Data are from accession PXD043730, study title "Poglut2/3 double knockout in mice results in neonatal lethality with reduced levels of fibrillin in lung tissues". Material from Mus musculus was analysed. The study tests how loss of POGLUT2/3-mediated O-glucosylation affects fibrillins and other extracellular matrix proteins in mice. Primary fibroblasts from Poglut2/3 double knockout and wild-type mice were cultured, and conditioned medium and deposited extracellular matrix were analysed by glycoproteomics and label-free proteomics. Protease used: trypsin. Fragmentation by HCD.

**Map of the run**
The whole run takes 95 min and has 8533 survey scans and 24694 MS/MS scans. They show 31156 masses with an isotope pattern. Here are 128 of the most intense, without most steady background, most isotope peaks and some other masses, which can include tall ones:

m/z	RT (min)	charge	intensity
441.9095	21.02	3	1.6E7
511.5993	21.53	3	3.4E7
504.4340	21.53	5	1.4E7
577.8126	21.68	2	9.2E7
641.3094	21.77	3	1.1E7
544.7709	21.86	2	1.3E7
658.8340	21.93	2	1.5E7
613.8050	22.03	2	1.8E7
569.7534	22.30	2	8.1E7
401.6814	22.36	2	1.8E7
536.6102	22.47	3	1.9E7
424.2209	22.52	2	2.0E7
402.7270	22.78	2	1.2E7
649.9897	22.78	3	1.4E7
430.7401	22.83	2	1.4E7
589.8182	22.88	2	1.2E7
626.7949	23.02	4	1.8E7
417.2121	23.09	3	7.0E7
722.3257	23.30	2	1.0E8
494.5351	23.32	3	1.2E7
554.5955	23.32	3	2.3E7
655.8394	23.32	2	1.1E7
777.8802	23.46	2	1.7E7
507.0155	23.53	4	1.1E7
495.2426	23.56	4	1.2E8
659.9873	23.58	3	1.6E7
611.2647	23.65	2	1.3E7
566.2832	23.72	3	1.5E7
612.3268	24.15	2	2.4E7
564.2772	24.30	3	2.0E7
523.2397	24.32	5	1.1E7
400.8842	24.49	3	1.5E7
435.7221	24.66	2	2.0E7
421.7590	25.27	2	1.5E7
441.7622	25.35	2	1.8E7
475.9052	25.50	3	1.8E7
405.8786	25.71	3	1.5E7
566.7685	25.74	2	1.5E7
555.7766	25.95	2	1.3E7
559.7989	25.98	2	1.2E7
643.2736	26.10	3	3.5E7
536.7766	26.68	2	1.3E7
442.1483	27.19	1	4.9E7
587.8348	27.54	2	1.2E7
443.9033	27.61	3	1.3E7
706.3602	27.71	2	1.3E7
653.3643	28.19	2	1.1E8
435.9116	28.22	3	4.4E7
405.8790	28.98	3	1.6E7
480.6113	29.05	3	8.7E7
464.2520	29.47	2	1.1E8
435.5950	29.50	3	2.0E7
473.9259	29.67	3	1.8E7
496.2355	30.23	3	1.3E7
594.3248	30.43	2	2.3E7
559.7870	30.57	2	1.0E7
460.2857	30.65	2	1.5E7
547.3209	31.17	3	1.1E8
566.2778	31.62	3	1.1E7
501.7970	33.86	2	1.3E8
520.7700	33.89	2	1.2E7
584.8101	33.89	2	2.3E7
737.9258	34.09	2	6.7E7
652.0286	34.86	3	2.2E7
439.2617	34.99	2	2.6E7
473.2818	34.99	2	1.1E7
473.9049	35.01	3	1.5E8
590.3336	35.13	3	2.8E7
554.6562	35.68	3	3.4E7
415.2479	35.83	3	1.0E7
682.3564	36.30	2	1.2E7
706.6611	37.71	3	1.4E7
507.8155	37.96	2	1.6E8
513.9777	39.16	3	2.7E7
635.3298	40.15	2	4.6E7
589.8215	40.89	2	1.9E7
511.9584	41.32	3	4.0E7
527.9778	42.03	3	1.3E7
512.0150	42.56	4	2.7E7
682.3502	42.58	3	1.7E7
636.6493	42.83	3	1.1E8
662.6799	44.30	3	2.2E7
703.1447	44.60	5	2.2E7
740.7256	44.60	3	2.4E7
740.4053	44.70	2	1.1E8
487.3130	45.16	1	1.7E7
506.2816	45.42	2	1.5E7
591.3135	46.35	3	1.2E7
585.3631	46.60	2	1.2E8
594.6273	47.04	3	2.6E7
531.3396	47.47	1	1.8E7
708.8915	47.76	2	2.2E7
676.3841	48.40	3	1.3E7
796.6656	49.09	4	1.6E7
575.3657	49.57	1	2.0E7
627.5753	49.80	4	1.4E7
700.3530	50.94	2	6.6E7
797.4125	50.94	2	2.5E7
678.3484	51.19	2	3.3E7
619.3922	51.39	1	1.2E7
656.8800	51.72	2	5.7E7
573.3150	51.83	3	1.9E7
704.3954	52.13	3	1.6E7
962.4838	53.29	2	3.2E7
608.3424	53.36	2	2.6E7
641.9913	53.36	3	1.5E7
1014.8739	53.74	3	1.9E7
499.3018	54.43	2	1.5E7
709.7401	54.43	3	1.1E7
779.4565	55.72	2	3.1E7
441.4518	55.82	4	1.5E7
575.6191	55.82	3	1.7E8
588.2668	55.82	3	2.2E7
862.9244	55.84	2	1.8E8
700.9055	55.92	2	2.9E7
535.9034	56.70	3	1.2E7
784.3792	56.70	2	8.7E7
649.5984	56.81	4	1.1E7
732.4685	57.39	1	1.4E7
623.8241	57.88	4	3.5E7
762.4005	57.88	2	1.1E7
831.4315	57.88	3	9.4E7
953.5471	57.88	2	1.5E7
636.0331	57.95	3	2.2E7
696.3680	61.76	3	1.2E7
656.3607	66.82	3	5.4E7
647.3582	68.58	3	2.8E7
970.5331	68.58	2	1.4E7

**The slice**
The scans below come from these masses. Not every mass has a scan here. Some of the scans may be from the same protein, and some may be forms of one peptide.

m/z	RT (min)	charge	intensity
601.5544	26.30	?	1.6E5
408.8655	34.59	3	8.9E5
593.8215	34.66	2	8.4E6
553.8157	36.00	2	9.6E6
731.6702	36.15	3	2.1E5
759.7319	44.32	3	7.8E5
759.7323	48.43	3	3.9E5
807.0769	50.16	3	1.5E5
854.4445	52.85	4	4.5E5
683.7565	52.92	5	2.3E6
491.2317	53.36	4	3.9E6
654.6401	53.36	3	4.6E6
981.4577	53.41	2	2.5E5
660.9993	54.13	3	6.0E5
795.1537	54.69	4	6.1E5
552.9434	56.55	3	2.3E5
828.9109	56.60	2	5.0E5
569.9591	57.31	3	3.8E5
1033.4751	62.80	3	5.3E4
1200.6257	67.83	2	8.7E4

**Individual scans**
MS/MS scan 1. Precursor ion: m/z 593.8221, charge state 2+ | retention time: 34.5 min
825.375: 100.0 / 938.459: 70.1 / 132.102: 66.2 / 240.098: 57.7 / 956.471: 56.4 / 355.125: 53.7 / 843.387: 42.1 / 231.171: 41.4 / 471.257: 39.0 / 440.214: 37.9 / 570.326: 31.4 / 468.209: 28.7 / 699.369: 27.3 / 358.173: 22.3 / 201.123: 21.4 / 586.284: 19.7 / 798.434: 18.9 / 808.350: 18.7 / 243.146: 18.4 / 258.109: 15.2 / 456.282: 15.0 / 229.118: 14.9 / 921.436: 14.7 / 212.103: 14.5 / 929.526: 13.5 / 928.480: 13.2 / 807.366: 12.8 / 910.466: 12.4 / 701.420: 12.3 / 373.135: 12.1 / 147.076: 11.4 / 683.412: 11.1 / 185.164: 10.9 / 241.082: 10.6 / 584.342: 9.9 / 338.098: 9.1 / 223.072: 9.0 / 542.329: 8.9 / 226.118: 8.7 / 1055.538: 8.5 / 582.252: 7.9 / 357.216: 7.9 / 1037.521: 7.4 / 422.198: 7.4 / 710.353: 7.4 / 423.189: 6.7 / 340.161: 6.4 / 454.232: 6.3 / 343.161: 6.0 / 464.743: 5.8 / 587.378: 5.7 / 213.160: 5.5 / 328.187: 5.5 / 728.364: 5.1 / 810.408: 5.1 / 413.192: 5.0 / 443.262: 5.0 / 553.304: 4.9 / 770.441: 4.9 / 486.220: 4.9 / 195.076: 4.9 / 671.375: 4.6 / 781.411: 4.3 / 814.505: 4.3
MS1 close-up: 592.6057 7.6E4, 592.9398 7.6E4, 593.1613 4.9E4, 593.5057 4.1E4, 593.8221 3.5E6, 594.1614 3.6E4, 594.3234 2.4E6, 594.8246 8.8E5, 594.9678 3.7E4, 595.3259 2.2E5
Top candidate: EQDINKDLVI
Confidence: 99%
Next best: n/a
Protein: SPARC (Sparc, P07214)
Fragment ions:
* 132.102 = y1
* 201.123 = int DI-CO
* 213.160 = y2-H2O
* 229.118 = int DI
* 231.171 = y2
* 240.098 = b2-H2O
* 241.082 = b2-NH3
* 243.146 = int NK
* 258.109 = b2
* 328.187 = int DLV
* 343.161 = int DIN
* 355.125 = b3-H2O
* 357.216 = int KDL
* 358.173 = int NKD
* 373.135 = b3
* 413.192 = b7-H2O++
* 422.198 = b7++
* 456.282 = int KDLV
* 468.209 = b4-H2O
* 471.257 = int DINK
* 486.220 = b4
* 582.252 = b5-H2O
* 587.378 = y5
* 683.412 = y6-H2O
* 701.420 = y6
* 710.353 = b6-H2O
* 728.364 = b6
* 814.505 = y7
* 825.375 = b7-H2O
* 843.387 = b7
* 928.480 = a8
* 929.526 = y8
* 938.459 = b8-H2O
* 956.471 = b8
* 1037.521 = b9-H2O
* 1055.538 = b9

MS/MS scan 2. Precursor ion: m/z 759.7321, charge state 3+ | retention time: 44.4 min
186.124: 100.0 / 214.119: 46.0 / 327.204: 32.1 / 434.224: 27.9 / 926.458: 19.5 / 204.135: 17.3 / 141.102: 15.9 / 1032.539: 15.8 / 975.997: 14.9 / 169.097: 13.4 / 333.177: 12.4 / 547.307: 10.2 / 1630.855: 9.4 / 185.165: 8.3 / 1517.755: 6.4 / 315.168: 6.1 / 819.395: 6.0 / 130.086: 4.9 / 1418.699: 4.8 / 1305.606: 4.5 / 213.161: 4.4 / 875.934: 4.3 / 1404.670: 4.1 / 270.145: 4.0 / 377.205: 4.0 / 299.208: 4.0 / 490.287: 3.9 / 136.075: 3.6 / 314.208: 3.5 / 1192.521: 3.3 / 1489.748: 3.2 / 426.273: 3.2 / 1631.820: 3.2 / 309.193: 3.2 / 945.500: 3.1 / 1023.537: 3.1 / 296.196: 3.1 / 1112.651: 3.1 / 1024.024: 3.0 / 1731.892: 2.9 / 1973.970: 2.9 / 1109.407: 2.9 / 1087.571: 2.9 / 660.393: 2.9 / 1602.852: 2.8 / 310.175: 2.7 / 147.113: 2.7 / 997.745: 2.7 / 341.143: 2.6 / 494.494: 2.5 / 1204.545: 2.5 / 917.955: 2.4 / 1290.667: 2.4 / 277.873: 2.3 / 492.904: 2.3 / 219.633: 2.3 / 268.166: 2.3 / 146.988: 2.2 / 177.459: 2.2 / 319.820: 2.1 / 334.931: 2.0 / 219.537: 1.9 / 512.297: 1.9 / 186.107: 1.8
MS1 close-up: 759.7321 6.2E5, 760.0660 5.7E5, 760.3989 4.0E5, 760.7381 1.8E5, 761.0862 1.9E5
Top candidate: NVLVTLYERDEGNNLLTE(cam)K
Confidence: 40%
Next best: NVLVTLYERDEGNNLLTEK(cam) [35%]; something else [25%]
The doubt is over which residue is modified.
Protein: SPARC (Sparc, P07214), if the peptide is right
Fragment ions (first sequence):
* 130.086 = y1-NH3
* 136.075 = immonium Y
* 147.113 = y1
* 185.165 = int VL-CO
* 186.124 = a2
* 213.161 = int VL
* 214.119 = b2
* 296.196 = int LVT-H2O
* 299.208 = a3
* 309.193 = b3-H2O
* 310.175 = b3-NH3
* 314.208 = int LVT
* 315.168 = y2-H2O
* 327.204 = b3
* 333.177 = y2
* 426.273 = b4
* 434.224 = y3
* 547.307 = y4
* 660.393 = y5
* 819.395 = y13++
* 875.934 = y14++
* 926.458 = y15++
* 945.500 = y8
* 975.997 = y16++
* 1023.537 = y17-H2O++
* 1024.024 = y17-NH3++
* 1032.539 = y17++

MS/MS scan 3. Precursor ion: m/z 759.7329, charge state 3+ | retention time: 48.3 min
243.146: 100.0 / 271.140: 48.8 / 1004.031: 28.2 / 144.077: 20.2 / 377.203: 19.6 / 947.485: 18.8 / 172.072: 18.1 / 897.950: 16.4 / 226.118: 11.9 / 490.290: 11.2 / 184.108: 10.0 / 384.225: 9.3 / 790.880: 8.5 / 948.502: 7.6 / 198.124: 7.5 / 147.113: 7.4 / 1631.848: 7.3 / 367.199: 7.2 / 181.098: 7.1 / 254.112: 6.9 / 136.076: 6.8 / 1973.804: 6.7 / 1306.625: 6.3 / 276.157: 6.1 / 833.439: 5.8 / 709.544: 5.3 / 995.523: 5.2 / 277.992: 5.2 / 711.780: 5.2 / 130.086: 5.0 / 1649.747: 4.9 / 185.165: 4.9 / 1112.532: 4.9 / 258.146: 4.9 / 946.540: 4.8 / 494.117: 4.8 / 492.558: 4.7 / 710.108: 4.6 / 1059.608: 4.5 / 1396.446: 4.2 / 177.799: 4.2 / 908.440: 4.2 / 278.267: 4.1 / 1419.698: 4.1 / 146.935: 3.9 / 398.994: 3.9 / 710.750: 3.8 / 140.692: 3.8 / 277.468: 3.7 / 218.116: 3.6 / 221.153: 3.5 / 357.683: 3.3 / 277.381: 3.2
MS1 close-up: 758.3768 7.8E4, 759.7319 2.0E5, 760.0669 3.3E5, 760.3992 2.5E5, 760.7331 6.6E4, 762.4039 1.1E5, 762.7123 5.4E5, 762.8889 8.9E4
Top candidate: (cam)-NVLVTLYERDEGNNLLTEK
Confidence: 80%
Next best: something else [20%]
Protein: SPARC (Sparc, P07214), if the peptide is right
Fragment ions:
* 130.086 = y1-NH3
* 136.076 = immonium Y
* 144.077 = a1
* 147.113 = y1
* 172.072 = b1
* 243.146 = a2
* 254.112 = b2-NH3
* 258.146 = y2-H2O
* 271.140 = b2
* 276.157 = y2
* 367.199 = b3-NH3
* 377.203 = y3
* 384.225 = b3
* 490.290 = y4
* 790.880 = y13++
* 897.950 = y15++
* 947.485 = y16++
* 995.523 = y17-NH3++
* 1004.031 = y17++

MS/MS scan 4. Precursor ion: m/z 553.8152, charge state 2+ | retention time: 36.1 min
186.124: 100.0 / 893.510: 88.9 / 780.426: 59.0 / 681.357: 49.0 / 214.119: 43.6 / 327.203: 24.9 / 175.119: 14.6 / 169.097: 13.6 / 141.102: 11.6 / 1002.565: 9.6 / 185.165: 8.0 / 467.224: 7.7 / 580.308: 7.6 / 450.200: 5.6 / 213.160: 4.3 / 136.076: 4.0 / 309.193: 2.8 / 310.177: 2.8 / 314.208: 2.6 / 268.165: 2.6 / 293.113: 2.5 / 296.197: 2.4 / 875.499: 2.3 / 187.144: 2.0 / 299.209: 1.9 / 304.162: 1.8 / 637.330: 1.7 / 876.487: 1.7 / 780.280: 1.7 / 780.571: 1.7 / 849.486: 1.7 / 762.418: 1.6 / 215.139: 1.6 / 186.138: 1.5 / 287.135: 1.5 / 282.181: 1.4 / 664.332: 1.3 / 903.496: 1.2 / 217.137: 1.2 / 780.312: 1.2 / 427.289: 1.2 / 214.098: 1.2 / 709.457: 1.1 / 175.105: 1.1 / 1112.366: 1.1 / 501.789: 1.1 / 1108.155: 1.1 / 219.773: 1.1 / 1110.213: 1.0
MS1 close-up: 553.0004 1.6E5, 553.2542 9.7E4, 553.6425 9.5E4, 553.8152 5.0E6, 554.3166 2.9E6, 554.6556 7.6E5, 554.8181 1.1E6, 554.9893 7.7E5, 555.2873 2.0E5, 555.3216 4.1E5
Top candidate: NVLVTLYER
Confidence: 99%
Next best: n/a
Protein: SPARC (Sparc, P07214)
Fragment ions:
* 136.076 = immonium Y
* 175.119 = y1
* 185.165 = int VL-CO
* 186.124 = a2
* 187.144 = int TL-CO
* 213.160 = int VL
* 214.119 = b2
* 215.139 = int TL
* 287.135 = y2-NH3
* 293.113 = int YE
* 296.197 = int LVT-H2O
* 299.209 = a3
* 304.162 = y2
* 309.193 = b3-H2O
* 310.177 = b3-NH3
* 314.208 = int LVT
* 327.203 = b3
* 427.289 = int LVTL
* 450.200 = y3-NH3
* 467.224 = y3
* 580.308 = y4
* 664.332 = y5-NH3
* 681.357 = y5
* 762.418 = y6-H2O
* 780.426 = y6
* 875.499 = y7-H2O
* 876.487 = y7-NH3
* 893.510 = y7

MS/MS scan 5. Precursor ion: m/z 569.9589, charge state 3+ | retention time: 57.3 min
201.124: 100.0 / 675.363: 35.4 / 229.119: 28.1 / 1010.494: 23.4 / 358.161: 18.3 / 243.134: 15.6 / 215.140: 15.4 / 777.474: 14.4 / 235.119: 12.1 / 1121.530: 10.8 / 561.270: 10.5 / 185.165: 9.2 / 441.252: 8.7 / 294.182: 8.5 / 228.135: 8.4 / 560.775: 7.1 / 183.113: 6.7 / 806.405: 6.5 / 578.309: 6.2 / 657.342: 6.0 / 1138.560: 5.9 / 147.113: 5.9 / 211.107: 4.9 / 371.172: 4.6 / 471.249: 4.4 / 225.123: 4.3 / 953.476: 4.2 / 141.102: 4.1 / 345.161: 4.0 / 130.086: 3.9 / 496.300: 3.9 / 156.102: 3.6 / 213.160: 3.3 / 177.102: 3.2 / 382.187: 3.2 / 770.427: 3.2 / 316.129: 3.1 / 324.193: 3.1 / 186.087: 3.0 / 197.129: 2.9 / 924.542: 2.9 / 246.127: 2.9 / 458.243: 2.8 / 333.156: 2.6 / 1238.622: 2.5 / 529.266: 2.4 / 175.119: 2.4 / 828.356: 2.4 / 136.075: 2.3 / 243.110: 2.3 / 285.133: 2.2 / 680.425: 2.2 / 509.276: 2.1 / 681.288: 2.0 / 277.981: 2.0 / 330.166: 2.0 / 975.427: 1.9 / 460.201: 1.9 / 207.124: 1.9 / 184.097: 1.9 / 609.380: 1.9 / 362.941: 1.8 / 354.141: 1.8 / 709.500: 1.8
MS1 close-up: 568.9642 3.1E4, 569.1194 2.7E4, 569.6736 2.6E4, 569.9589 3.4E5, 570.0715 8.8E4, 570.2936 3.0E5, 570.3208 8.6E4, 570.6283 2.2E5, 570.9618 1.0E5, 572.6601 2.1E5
Top candidate: DLELVQGFMPHFFK
Confidence: 99%
Next best: n/a
Protein: Plasminogen activator inhibitor 1 (Serpine1, P22777)
Fragment ions:
* 130.086 = y1-NH3
* 147.113 = y1
* 185.165 = int LV-CO
* 186.087 = int QG
* 201.124 = a2
* 207.124 = int PH-CO
* 211.107 = b2-H2O
* 213.160 = int LV
* 215.140 = int LE-CO
* 225.123 = int LE-H2O
* 228.135 = int VQ
* 229.119 = b2
* 235.119 = int PH
* 243.134 = int LE
* 285.133 = int HF
* 294.182 = y2
* 330.166 = a3
* 333.156 = int QGF
* 358.161 = b3
* 382.187 = int PHF
* 441.252 = y3
* 471.249 = b4
* 561.270 = y9-NH3++
* 578.309 = y4
* 675.363 = y5
* 806.405 = y6
* 953.476 = y7
* 1010.494 = y8
* 1121.530 = y9-NH3
* 1138.560 = y9

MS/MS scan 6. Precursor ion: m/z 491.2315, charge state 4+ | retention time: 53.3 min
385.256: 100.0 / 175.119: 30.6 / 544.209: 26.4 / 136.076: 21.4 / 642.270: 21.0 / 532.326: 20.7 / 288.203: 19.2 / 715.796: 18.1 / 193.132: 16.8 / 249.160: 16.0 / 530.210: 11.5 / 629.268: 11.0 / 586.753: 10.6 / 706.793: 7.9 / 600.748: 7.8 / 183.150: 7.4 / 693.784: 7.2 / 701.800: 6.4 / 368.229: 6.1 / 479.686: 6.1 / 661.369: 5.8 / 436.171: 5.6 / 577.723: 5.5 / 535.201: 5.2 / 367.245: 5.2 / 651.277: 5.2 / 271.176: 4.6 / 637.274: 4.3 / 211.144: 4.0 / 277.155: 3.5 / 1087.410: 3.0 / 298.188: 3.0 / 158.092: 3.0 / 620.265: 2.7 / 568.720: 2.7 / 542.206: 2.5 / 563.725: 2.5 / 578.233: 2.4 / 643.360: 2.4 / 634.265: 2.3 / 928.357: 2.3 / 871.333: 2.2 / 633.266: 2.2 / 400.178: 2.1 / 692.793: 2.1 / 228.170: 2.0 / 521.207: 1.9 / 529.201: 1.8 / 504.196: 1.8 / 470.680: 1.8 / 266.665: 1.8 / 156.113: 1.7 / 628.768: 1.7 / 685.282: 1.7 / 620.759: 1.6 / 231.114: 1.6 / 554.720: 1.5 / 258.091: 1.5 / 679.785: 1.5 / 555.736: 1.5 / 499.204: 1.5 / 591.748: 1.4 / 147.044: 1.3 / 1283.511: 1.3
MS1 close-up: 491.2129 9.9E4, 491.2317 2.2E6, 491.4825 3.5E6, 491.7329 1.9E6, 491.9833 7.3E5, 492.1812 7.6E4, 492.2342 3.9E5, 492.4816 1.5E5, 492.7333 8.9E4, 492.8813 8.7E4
Top candidate: YIAPC(cam)LDSELTEFPLR, carrying a calcium ion in place of two protons (+37.947 Da) at an undetermined site
Confidence: 90%
Next best: n/a
Protein: SPARC (Sparc, P07214)
Fragment ions:
* 136.076 = immonium Y
* 158.092 = y1-NH3
* 175.119 = y1
* 183.150 = int PL-CO
* 193.132 = y3++
* 211.144 = int PL
* 249.160 = a2
* 258.091 = int PC(cam)
* 266.665 = y4++
* 271.176 = y2-NH3
* 277.155 = b2
* 288.203 = y2
* 367.245 = y3-H2O
* 368.229 = y3-NH3
* 385.256 = y3
* 532.326 = y4
* 643.360 = y5-H2O
* 661.369 = y5
* 871.333 = b7
* 1087.410 = b9

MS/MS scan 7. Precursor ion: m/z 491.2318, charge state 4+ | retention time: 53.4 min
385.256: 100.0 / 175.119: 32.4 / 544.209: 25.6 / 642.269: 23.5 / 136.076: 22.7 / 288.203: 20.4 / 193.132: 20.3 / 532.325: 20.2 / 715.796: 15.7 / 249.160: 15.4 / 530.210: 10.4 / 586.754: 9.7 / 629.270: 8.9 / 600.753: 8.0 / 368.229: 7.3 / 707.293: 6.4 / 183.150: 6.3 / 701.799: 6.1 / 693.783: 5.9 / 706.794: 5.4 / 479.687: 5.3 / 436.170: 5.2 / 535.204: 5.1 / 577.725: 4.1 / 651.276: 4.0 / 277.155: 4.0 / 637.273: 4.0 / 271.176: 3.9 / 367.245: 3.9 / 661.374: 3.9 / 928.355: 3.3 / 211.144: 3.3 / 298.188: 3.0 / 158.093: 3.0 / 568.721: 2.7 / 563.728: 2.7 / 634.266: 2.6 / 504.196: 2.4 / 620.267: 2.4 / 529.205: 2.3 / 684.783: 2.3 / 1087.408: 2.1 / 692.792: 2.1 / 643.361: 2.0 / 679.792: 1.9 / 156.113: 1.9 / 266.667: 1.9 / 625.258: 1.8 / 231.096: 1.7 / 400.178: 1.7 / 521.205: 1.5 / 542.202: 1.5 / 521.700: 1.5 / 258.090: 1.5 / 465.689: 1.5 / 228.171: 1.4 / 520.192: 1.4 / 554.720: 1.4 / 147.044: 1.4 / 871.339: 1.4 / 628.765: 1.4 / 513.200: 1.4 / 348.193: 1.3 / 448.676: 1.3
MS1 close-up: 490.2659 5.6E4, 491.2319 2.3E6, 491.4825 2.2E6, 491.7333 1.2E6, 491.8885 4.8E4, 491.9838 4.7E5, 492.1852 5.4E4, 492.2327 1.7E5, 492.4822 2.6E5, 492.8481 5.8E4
Same precursor as scan 6 and at about the same time. A modification may sit on another residue here, which would move the fragments between the two sites. The peaks in common include scan 6's b9, y1, y2, y3, y3++, y4, y4++ and y5.
Top candidate: YIAPC(cam)LDSELTEFPLR plus a potassium ion in place of a proton (+37.956 Da), site not determined
Confidence: 90%
Next best: n/a
Protein: SPARC (Sparc, P07214)
Fragment ions:
* 136.076 = immonium Y
* 158.093 = y1-NH3
* 175.119 = y1
* 183.150 = int PL-CO
* 193.132 = y3++
* 211.144 = int PL
* 231.096 = int TE
* 249.160 = a2
* 258.090 = int PC(cam)
* 266.667 = y4++
* 271.176 = y2-NH3
* 277.155 = b2
* 288.203 = y2
* 348.193 = b3
* 367.245 = y3-H2O
* 368.229 = y3-NH3
* 385.256 = y3
* 532.325 = y4
* 643.361 = y5-H2O
* 661.374 = y5
* 871.339 = b7
* 1087.408 = b9

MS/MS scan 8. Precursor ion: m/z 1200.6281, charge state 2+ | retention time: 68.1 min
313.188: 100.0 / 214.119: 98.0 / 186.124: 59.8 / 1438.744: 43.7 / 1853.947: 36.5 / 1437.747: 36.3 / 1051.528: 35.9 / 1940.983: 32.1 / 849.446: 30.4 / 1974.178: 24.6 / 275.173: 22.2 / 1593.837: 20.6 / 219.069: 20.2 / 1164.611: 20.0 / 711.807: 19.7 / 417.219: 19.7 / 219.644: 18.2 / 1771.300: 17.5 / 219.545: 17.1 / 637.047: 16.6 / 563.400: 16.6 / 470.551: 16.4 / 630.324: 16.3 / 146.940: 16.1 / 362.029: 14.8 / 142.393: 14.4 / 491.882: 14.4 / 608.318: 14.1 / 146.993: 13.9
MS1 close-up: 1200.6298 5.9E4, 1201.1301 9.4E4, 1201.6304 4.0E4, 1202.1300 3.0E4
Top candidate: NVVFSPYGVSSVLAMLQMTTAGK
Confidence: 99%
Next best: n/a
Protein: Plasminogen activator inhibitor 1 (Serpine1, P22777)
Fragment ions:
* 186.124 = a2
* 214.119 = b2
* 275.173 = y3
* 313.188 = b3
* 849.446 = y8
* 1051.528 = y10
* 1164.611 = y11
* 1437.747 = y14
* 1438.744 = y14 isotope
* 1593.837 = y16
* 1853.947 = y18
* 1940.983 = y19

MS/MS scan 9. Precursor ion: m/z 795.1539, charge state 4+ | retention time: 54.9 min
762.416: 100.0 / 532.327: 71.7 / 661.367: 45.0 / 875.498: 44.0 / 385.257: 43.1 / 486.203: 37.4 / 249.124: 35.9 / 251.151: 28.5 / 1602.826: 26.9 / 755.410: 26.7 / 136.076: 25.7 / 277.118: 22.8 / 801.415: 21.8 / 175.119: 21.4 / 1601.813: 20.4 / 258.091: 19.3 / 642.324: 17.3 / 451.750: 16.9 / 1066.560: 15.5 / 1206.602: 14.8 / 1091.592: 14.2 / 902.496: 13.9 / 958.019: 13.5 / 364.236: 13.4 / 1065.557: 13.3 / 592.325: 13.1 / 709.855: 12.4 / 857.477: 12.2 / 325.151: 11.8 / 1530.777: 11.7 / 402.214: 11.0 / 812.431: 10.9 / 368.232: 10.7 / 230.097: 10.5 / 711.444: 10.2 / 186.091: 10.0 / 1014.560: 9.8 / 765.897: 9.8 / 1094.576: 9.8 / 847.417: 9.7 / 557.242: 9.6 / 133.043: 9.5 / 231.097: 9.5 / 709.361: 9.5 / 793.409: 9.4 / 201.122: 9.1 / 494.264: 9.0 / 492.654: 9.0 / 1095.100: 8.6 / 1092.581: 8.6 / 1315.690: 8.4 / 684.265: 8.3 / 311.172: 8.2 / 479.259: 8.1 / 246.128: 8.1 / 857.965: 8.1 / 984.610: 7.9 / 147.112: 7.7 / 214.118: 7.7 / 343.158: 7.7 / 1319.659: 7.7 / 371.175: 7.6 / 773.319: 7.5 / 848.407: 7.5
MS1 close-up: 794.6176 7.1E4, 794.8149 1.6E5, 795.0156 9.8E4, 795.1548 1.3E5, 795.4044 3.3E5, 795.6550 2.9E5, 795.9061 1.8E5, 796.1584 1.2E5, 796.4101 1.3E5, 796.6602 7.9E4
Against scan 7, this peptide measures about 1215.69 Da heavier. The peaks in common include that scan's y1, y3, y4 and y5.
Top candidate: LHLDYIGPC(cam)K(cam)YIAPC(cam)LDSELTEFPLR
Confidence: 70%
Next best: something else [30%]
Protein: SPARC (Sparc, P07214), if the peptide is right
Fragment ions:
* 133.043 = immonium C(cam)
* 136.076 = immonium Y
* 175.119 = y1
* 230.097 = int PC(cam)-CO
* 231.097 = int TE
* 249.124 = int EF-CO
* 251.151 = b2
* 258.091 = int PC(cam)
* 277.118 = int EF
* 364.236 = b3
* 368.232 = y3-NH3
* 371.175 = int PC(cam)L
* 385.257 = y3
* 479.259 = b4
* 486.203 = int PC(cam)LD
* 494.264 = y8-NH3++
* 532.327 = y4
* 642.324 = b5
* 661.367 = y5
* 709.361 = b11++
* 755.410 = b6
* 762.416 = y6
* 765.897 = b12++
* 801.415 = b13++
* 812.431 = b7
* 857.477 = y7-H2O
* 875.498 = y7
* 1206.602 = y10
* 1530.777 = b12
* 1601.813 = b13
* 1602.826 = b13 isotope

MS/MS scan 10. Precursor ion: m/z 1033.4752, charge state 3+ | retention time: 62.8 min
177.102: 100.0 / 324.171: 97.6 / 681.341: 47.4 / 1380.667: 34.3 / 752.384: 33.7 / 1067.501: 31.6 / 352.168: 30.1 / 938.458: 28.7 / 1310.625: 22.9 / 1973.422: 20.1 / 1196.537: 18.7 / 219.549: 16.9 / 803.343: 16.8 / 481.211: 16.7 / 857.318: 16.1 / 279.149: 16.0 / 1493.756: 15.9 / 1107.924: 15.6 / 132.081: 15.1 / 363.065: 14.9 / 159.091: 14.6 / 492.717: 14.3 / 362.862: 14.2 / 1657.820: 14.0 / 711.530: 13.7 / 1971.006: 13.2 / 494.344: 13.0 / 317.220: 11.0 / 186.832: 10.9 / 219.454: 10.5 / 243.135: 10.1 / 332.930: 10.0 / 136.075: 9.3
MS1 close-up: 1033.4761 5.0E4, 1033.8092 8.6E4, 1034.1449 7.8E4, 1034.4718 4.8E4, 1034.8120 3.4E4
Top candidate: (cam)-FFETC(cam)DLDNDKYIALEEWAGC(cam)FGIK
Confidence: 40%
Next best: something else [60%]
Protein: SPARC (Sparc, P07214), if the peptide is right
Fragment ions:
* 136.075 = immonium Y
* 159.091 = immonium W
* 177.102 = a1
* 243.135 = int LE
* 317.220 = y3
* 324.171 = a2
* 352.168 = b2
* 481.211 = b3
* 681.341 = y6
* 752.384 = y7
* 857.318 = b6
* 938.458 = y8
* 1067.501 = y9
* 1196.537 = y10
* 1380.667 = y12
* 1493.756 = y13

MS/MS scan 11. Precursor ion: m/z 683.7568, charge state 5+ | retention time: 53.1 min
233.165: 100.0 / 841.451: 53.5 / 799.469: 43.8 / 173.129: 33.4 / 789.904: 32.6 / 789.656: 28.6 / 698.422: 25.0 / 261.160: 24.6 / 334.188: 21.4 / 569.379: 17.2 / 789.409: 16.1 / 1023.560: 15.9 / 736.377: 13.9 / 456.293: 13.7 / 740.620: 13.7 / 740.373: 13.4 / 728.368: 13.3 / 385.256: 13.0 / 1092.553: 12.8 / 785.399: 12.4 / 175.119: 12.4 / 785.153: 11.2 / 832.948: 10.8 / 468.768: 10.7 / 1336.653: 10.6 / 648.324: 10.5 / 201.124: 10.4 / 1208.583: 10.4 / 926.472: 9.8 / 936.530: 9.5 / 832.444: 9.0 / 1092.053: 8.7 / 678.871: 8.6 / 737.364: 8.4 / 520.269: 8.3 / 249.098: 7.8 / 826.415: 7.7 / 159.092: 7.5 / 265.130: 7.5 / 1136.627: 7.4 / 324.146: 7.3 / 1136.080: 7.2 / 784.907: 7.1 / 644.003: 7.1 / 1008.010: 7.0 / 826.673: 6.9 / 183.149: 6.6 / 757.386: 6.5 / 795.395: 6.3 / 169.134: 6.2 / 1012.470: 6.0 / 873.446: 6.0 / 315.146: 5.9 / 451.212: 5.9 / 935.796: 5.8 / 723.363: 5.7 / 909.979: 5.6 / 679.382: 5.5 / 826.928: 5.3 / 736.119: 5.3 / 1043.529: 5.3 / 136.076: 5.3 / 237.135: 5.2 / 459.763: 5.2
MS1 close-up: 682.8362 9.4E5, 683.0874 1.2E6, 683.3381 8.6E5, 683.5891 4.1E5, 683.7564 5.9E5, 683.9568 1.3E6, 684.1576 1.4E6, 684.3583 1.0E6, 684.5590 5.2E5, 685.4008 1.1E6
Top candidate: IFPVHWQFGQLDQHPIDGYLSHTELAPLR
Confidence: 99%
Next best: n/a
Protein: SPARC (Sparc, P07214)
Fragment ions:
* 136.076 = immonium Y
* 159.092 = immonium W
* 173.129 = int LS-CO
* 175.119 = y1
* 201.124 = int LS
* 233.165 = a2
* 237.135 = int VH
* 261.160 = b2
* 315.146 = int WQ
* 324.146 = int HW
* 334.188 = int PVH
* 385.256 = y3
* 456.293 = y4
* 459.763 = y8-H2O++
* 468.768 = y8++
* 520.269 = int PVHW
* 569.379 = y5
* 648.324 = int PVHWQ
* 678.871 = y12++
* 698.422 = y6
* 736.377 = y13++
* 789.904 = b13-H2O++
* 795.395 = int PVHWQF
* 799.469 = y7
* 832.444 = y15-H2O++
* 832.948 = y15-H2O++ isotope
* 841.451 = y15++
* 909.979 = y16++
* 936.530 = y8
* 1023.560 = y9

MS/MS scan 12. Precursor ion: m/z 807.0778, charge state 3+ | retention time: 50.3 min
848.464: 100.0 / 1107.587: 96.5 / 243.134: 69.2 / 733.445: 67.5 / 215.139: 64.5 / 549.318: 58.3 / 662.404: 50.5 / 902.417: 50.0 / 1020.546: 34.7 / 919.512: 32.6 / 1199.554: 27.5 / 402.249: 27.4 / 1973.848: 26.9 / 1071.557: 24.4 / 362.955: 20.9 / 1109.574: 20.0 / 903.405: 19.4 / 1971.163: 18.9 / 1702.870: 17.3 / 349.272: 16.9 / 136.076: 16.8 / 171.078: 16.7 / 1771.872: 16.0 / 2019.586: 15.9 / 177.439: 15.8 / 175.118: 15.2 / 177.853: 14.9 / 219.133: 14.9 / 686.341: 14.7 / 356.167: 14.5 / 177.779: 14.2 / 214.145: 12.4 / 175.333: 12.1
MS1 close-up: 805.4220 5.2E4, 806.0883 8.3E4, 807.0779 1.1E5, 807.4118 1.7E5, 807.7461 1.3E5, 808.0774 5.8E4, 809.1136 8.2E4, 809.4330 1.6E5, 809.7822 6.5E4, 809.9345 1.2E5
Top candidate: ELMGPWNKNEISTADAIFVQR
Confidence: 99%
Next best: n/a
Protein: Plasminogen activator inhibitor 1 (Serpine1, P22777)
Fragment ions:
* 175.118 = y1
* 215.139 = a2
* 243.134 = b2
* 356.167 = b3-H2O
* 402.249 = y3
* 549.318 = y4
* 662.404 = y5
* 733.445 = y6
* 848.464 = y7
* 919.512 = y8
* 1020.546 = y9
* 1107.587 = y10
* 1199.554 = b10

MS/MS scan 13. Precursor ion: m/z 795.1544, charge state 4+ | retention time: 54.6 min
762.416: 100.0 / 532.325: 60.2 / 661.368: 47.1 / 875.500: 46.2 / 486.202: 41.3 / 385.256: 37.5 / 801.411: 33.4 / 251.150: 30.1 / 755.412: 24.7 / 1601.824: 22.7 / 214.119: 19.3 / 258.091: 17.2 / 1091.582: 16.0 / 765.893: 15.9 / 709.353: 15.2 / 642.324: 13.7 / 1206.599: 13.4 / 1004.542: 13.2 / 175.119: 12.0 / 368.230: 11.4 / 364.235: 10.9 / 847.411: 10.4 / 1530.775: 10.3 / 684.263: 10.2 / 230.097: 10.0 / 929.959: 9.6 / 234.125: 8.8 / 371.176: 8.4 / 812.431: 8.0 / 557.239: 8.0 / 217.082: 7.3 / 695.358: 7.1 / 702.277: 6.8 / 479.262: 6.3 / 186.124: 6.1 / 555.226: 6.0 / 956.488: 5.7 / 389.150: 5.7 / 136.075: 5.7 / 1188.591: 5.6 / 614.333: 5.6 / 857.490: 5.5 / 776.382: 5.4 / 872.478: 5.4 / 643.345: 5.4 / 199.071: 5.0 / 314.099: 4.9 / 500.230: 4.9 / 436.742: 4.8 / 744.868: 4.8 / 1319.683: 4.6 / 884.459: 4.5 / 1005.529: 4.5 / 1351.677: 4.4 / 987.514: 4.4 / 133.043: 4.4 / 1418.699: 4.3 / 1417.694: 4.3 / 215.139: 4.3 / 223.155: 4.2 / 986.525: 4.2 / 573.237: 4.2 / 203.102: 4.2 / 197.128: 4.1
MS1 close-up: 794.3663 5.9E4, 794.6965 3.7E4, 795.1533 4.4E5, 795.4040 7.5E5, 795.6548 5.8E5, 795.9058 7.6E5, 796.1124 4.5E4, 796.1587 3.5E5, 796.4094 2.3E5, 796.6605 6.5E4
Relative to scan 7, this peptide measures about 1215.69 Da heavier. Shared peaks include that scan's y1, y3, y4 and y5.
Top candidate: LHLDYIGPC(cam)K(cam)YIAPC(cam)LDSELTEFPLR
Confidence: 70%
Next best: something else [30%]
Protein: SPARC (Sparc, P07214), if the peptide is right
Fragment ions:
* 133.043 = immonium C(cam)
* 136.075 = immonium Y
* 175.119 = y1
* 197.128 = int LT-H2O
* 199.071 = int SE-H2O
* 215.139 = int LT
* 217.082 = int SE
* 223.155 = a2
* 230.097 = int PC(cam)-CO
* 251.150 = b2
* 258.091 = int PC(cam)
* 364.235 = b3
* 368.230 = y3-NH3
* 371.176 = int PC(cam)L
* 385.256 = y3
* 389.150 = int C(cam)LD
* 479.262 = b4
* 486.202 = int PC(cam)LD
* 500.230 = int GPC(cam)K(cam)
* 532.325 = y4
* 573.237 = int PC(cam)LDS
* 614.333 = a5
* 642.324 = b5
* 661.368 = y5
* 702.277 = int PC(cam)LDSE
* 709.353 = b11++
* 755.412 = b6
* 762.416 = y6
* 765.893 = b12++
* 801.411 = b13++
* 812.431 = b7
* 857.490 = y7-H2O
* 875.500 = y7
* 929.959 = b15++
* 986.525 = y8-H2O
* 987.514 = y8-NH3
* 1004.542 = y8
* 1091.582 = y9
* 1188.591 = y10-H2O
* 1206.599 = y10
* 1319.683 = y11
* 1417.694 = b11
* 1418.699 = b11 isotope
* 1530.775 = b12
* 1601.824 = b13

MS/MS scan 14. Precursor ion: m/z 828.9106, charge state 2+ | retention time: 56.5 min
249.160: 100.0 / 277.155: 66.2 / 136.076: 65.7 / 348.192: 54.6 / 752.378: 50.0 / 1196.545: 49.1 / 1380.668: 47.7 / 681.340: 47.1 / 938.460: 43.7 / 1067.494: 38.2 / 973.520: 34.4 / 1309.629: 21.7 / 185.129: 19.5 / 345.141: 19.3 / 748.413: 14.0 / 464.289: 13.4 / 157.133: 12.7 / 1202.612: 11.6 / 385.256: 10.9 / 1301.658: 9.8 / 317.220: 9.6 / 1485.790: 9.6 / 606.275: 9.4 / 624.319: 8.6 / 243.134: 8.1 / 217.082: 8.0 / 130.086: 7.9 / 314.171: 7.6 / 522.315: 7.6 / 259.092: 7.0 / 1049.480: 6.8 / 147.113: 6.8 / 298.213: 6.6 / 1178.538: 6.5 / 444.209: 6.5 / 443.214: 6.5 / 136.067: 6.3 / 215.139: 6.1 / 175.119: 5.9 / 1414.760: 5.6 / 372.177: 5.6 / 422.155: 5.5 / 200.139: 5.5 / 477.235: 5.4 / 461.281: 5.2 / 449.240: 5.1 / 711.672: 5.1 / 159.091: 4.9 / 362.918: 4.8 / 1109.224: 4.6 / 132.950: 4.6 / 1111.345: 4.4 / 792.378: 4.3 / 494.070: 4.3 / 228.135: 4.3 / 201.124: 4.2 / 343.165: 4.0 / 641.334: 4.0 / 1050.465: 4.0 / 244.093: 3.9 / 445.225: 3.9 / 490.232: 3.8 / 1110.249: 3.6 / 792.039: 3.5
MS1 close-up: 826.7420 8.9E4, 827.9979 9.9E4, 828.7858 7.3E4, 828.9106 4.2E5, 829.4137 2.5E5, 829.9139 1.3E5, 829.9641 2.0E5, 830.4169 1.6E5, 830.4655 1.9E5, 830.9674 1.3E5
Top candidate: YIALEEWAGC(cam)FGIK
Confidence: 99%
Next best: n/a
Protein: SPARC (Sparc, P07214)
Fragment ions:
* 130.086 = y1-NH3
* 136.076 = immonium Y
* 147.113 = y1
* 157.133 = int IA-CO
* 159.091 = immonium W
* 185.129 = int IA
* 215.139 = int LE-CO
* 243.134 = int LE
* 249.160 = a2
* 259.092 = int EE
* 277.155 = b2
* 298.213 = int IAL
* 314.171 = int ALE
* 317.220 = y3
* 348.192 = b3
* 372.177 = int LEE
* 443.214 = int ALEE
* 461.281 = b4
* 464.289 = y4
* 624.319 = y5
* 681.340 = y6
* 752.378 = y7
* 938.460 = y8
* 1049.480 = y9-H2O
* 1050.465 = y9-NH3
* 1067.494 = y9
* 1178.538 = y10-H2O
* 1196.545 = y10
* 1309.629 = y11
* 1380.668 = y12

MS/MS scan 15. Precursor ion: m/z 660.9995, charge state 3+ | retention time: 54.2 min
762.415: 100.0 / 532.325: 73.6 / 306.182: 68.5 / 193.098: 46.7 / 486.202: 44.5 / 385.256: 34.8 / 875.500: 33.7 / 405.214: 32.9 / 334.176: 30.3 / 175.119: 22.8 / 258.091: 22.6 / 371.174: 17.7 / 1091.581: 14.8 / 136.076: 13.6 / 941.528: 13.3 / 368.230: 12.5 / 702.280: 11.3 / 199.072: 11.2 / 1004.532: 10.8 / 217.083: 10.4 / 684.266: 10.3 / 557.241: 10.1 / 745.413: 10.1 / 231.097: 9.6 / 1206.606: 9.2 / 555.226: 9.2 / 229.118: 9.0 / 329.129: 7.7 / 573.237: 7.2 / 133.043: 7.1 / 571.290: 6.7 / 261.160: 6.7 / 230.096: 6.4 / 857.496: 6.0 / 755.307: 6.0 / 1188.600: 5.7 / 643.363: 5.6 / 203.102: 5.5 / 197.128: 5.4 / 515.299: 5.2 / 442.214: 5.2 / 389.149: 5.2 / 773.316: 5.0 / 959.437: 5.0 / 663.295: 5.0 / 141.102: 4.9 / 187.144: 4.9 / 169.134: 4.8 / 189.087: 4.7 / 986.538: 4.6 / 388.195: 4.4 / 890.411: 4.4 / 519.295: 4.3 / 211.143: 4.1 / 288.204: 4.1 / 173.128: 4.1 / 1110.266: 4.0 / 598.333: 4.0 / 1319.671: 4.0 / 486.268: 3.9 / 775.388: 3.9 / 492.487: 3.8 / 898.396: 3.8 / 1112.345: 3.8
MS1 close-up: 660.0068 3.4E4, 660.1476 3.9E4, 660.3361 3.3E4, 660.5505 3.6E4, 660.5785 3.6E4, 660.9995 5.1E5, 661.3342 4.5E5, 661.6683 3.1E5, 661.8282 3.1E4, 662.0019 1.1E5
Compared with scan 7, the neutral mass is about 19.08 Da heavier. The peaks in common include scan 7's y1, y2, y3 and y4. Shifted by that mass: that scan's b7 to 890.411.
Top candidate: (cam)-YIAPC(cam)LDSELTEFPLR
Confidence: 70%
Next best: something else [30%]
Protein: SPARC (Sparc, P07214), if the peptide is right
Fragment ions:
* 133.043 = immonium C(cam)
* 136.076 = immonium Y
* 175.119 = y1
* 189.087 = int SE-CO
* 193.098 = a1
* 199.072 = int SE-H2O
* 203.102 = int TE-CO
* 211.143 = int PL
* 217.083 = int SE
* 229.118 = int LD
* 230.096 = int PC(cam)-CO
* 231.097 = int TE
* 258.091 = int PC(cam)
* 288.204 = y2
* 306.182 = a2
* 329.129 = int APC(cam)
* 334.176 = b2
* 368.230 = y3-NH3
* 371.174 = int PC(cam)L
* 385.256 = y3
* 389.149 = int C(cam)LD
* 405.214 = b3
* 442.214 = int IAPC(cam)
* 486.202 = int PC(cam)LD
* 515.299 = y4-NH3
* 532.325 = y4
* 573.237 = int PC(cam)LDS
* 643.363 = y5-H2O
* 702.280 = int PC(cam)LDSE
* 762.415 = y6
* 775.388 = b6
* 857.496 = y7-H2O
* 875.500 = y7
* 890.411 = b7
* 959.437 = b8-H2O
* 986.538 = y8-H2O
* 1091.581 = y9
* 1188.600 = y10-H2O
* 1206.606 = y10

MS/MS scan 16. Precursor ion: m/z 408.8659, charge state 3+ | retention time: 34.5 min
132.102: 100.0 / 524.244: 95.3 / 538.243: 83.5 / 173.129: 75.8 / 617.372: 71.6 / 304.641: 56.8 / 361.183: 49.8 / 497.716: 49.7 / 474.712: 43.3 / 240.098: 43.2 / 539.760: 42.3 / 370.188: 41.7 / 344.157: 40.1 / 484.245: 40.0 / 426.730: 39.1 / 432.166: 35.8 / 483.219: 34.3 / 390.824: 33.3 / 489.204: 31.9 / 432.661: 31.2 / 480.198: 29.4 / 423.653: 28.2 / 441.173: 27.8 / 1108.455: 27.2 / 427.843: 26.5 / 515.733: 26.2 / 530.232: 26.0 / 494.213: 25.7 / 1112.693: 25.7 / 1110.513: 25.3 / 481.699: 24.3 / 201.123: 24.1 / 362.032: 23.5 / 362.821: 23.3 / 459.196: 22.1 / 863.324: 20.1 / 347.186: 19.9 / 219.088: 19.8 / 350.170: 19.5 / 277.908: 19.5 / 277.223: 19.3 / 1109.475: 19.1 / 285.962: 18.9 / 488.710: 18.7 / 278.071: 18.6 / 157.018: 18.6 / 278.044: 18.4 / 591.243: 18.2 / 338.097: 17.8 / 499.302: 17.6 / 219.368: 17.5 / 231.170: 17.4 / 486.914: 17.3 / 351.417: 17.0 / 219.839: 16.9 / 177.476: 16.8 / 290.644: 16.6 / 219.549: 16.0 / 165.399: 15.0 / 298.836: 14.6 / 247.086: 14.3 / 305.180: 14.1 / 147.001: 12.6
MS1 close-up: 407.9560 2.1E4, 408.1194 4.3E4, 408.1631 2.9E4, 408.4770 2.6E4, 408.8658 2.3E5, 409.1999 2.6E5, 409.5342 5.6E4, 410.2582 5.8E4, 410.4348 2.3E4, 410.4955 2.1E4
Relative to scan 1, this peptide measures about 37.95 Da heavier. Recurring here: scan 1's y1 and y2. Shifted by that mass, divided by the ion's charge: that scan's b7++ to 441.173.
Top candidate: EQDINKDLVI with a calcium ion in place of two protons (+37.947 Da) (unlocalised)
Confidence: 90%
Next best: n/a
Protein: SPARC (Sparc, P07214)
Fragment ions:
* 132.102 = y1
* 231.170 = y2
* 240.098 = b2-H2O
* 361.183 = y6-H2O++
* 370.188 = y6++
* 426.730 = y7++
* 432.166 = b7-H2O++
* 432.661 = b7-NH3++
* 441.173 = b7++
* 484.245 = y8++
* 488.710 = b8-H2O++
* 489.204 = b8-NH3++
* 497.716 = b8++
* 538.243 = b9-H2O++
* 539.760 = y9-NH3++
* 863.324 = b7-H2O

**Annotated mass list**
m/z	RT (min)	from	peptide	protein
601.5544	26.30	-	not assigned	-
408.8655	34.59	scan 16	EQDINKDLVI with a calcium ion in place of two protons (+37.947 Da) (unlocalised)	Sparc
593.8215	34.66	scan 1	EQDINKDLVI	Sparc
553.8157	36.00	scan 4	NVLVTLYER	Sparc
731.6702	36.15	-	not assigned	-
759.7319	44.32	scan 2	NVLVTLYERDEGNNLLTE(cam)K (only a guess)	Sparc, if the peptide is right
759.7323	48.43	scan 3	(cam)-NVLVTLYERDEGNNLLTEK (uncertain)	Sparc, if the peptide is right
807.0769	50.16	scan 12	ELMGPWNKNEISTADAIFVQR	Serpine1
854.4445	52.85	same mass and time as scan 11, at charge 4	IFPVHWQFGQLDQHPIDGYLSHTELAPLR	Sparc
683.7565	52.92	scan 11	IFPVHWQFGQLDQHPIDGYLSHTELAPLR	Sparc
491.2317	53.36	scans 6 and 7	YIAPC(cam)LDSELTEFPLR with a potassium ion in place of a proton (+37.956 Da) (unlocalised)	Sparc
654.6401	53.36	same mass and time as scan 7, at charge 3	YIAPC(cam)LDSELTEFPLR plus a potassium ion in place of a proton (+37.956 Da), site not determined	Sparc
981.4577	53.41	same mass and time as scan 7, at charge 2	YIAPC(cam)LDSELTEFPLR, carrying a potassium ion in place of a proton (+37.956 Da) at an undetermined site	Sparc
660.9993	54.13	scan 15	(cam)-YIAPC(cam)LDSELTEFPLR (uncertain)	Sparc, if the peptide is right
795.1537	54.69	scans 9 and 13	LHLDYIGPC(cam)K(cam)YIAPC(cam)LDSELTEFPLR (uncertain)	Sparc, if the peptide is right
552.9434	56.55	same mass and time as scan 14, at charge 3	YIALEEWAGC(cam)FGIK	Sparc
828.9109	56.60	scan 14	YIALEEWAGC(cam)FGIK	Sparc
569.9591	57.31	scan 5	DLELVQGFMPHFFK	Serpine1
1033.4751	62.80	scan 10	(cam)-FFETC(cam)DLDNDKYIALEEWAGC(cam)FGIK (only a guess)	Sparc, if the peptide is right
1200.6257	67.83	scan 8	NVVFSPYGVSSVLAMLQMTTAGK	Serpine1

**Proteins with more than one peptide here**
- Scans 1, 4, 6, 7, 11, 14 and 16: 5 peptides of SPARC (Sparc, P07214). These scans cover residues 150-165, 172-180, 227-255 and 279-302 of its 302 residues. Scans 2, 3, 9, 10, 13 and 15 may belong here too.
- Scans 5, 8 and 12: 3 peptides of Plasminogen activator inhibitor 1 (Serpine1, P22777). These scans cover residues 54-76 and 104-138 of its 402 residues.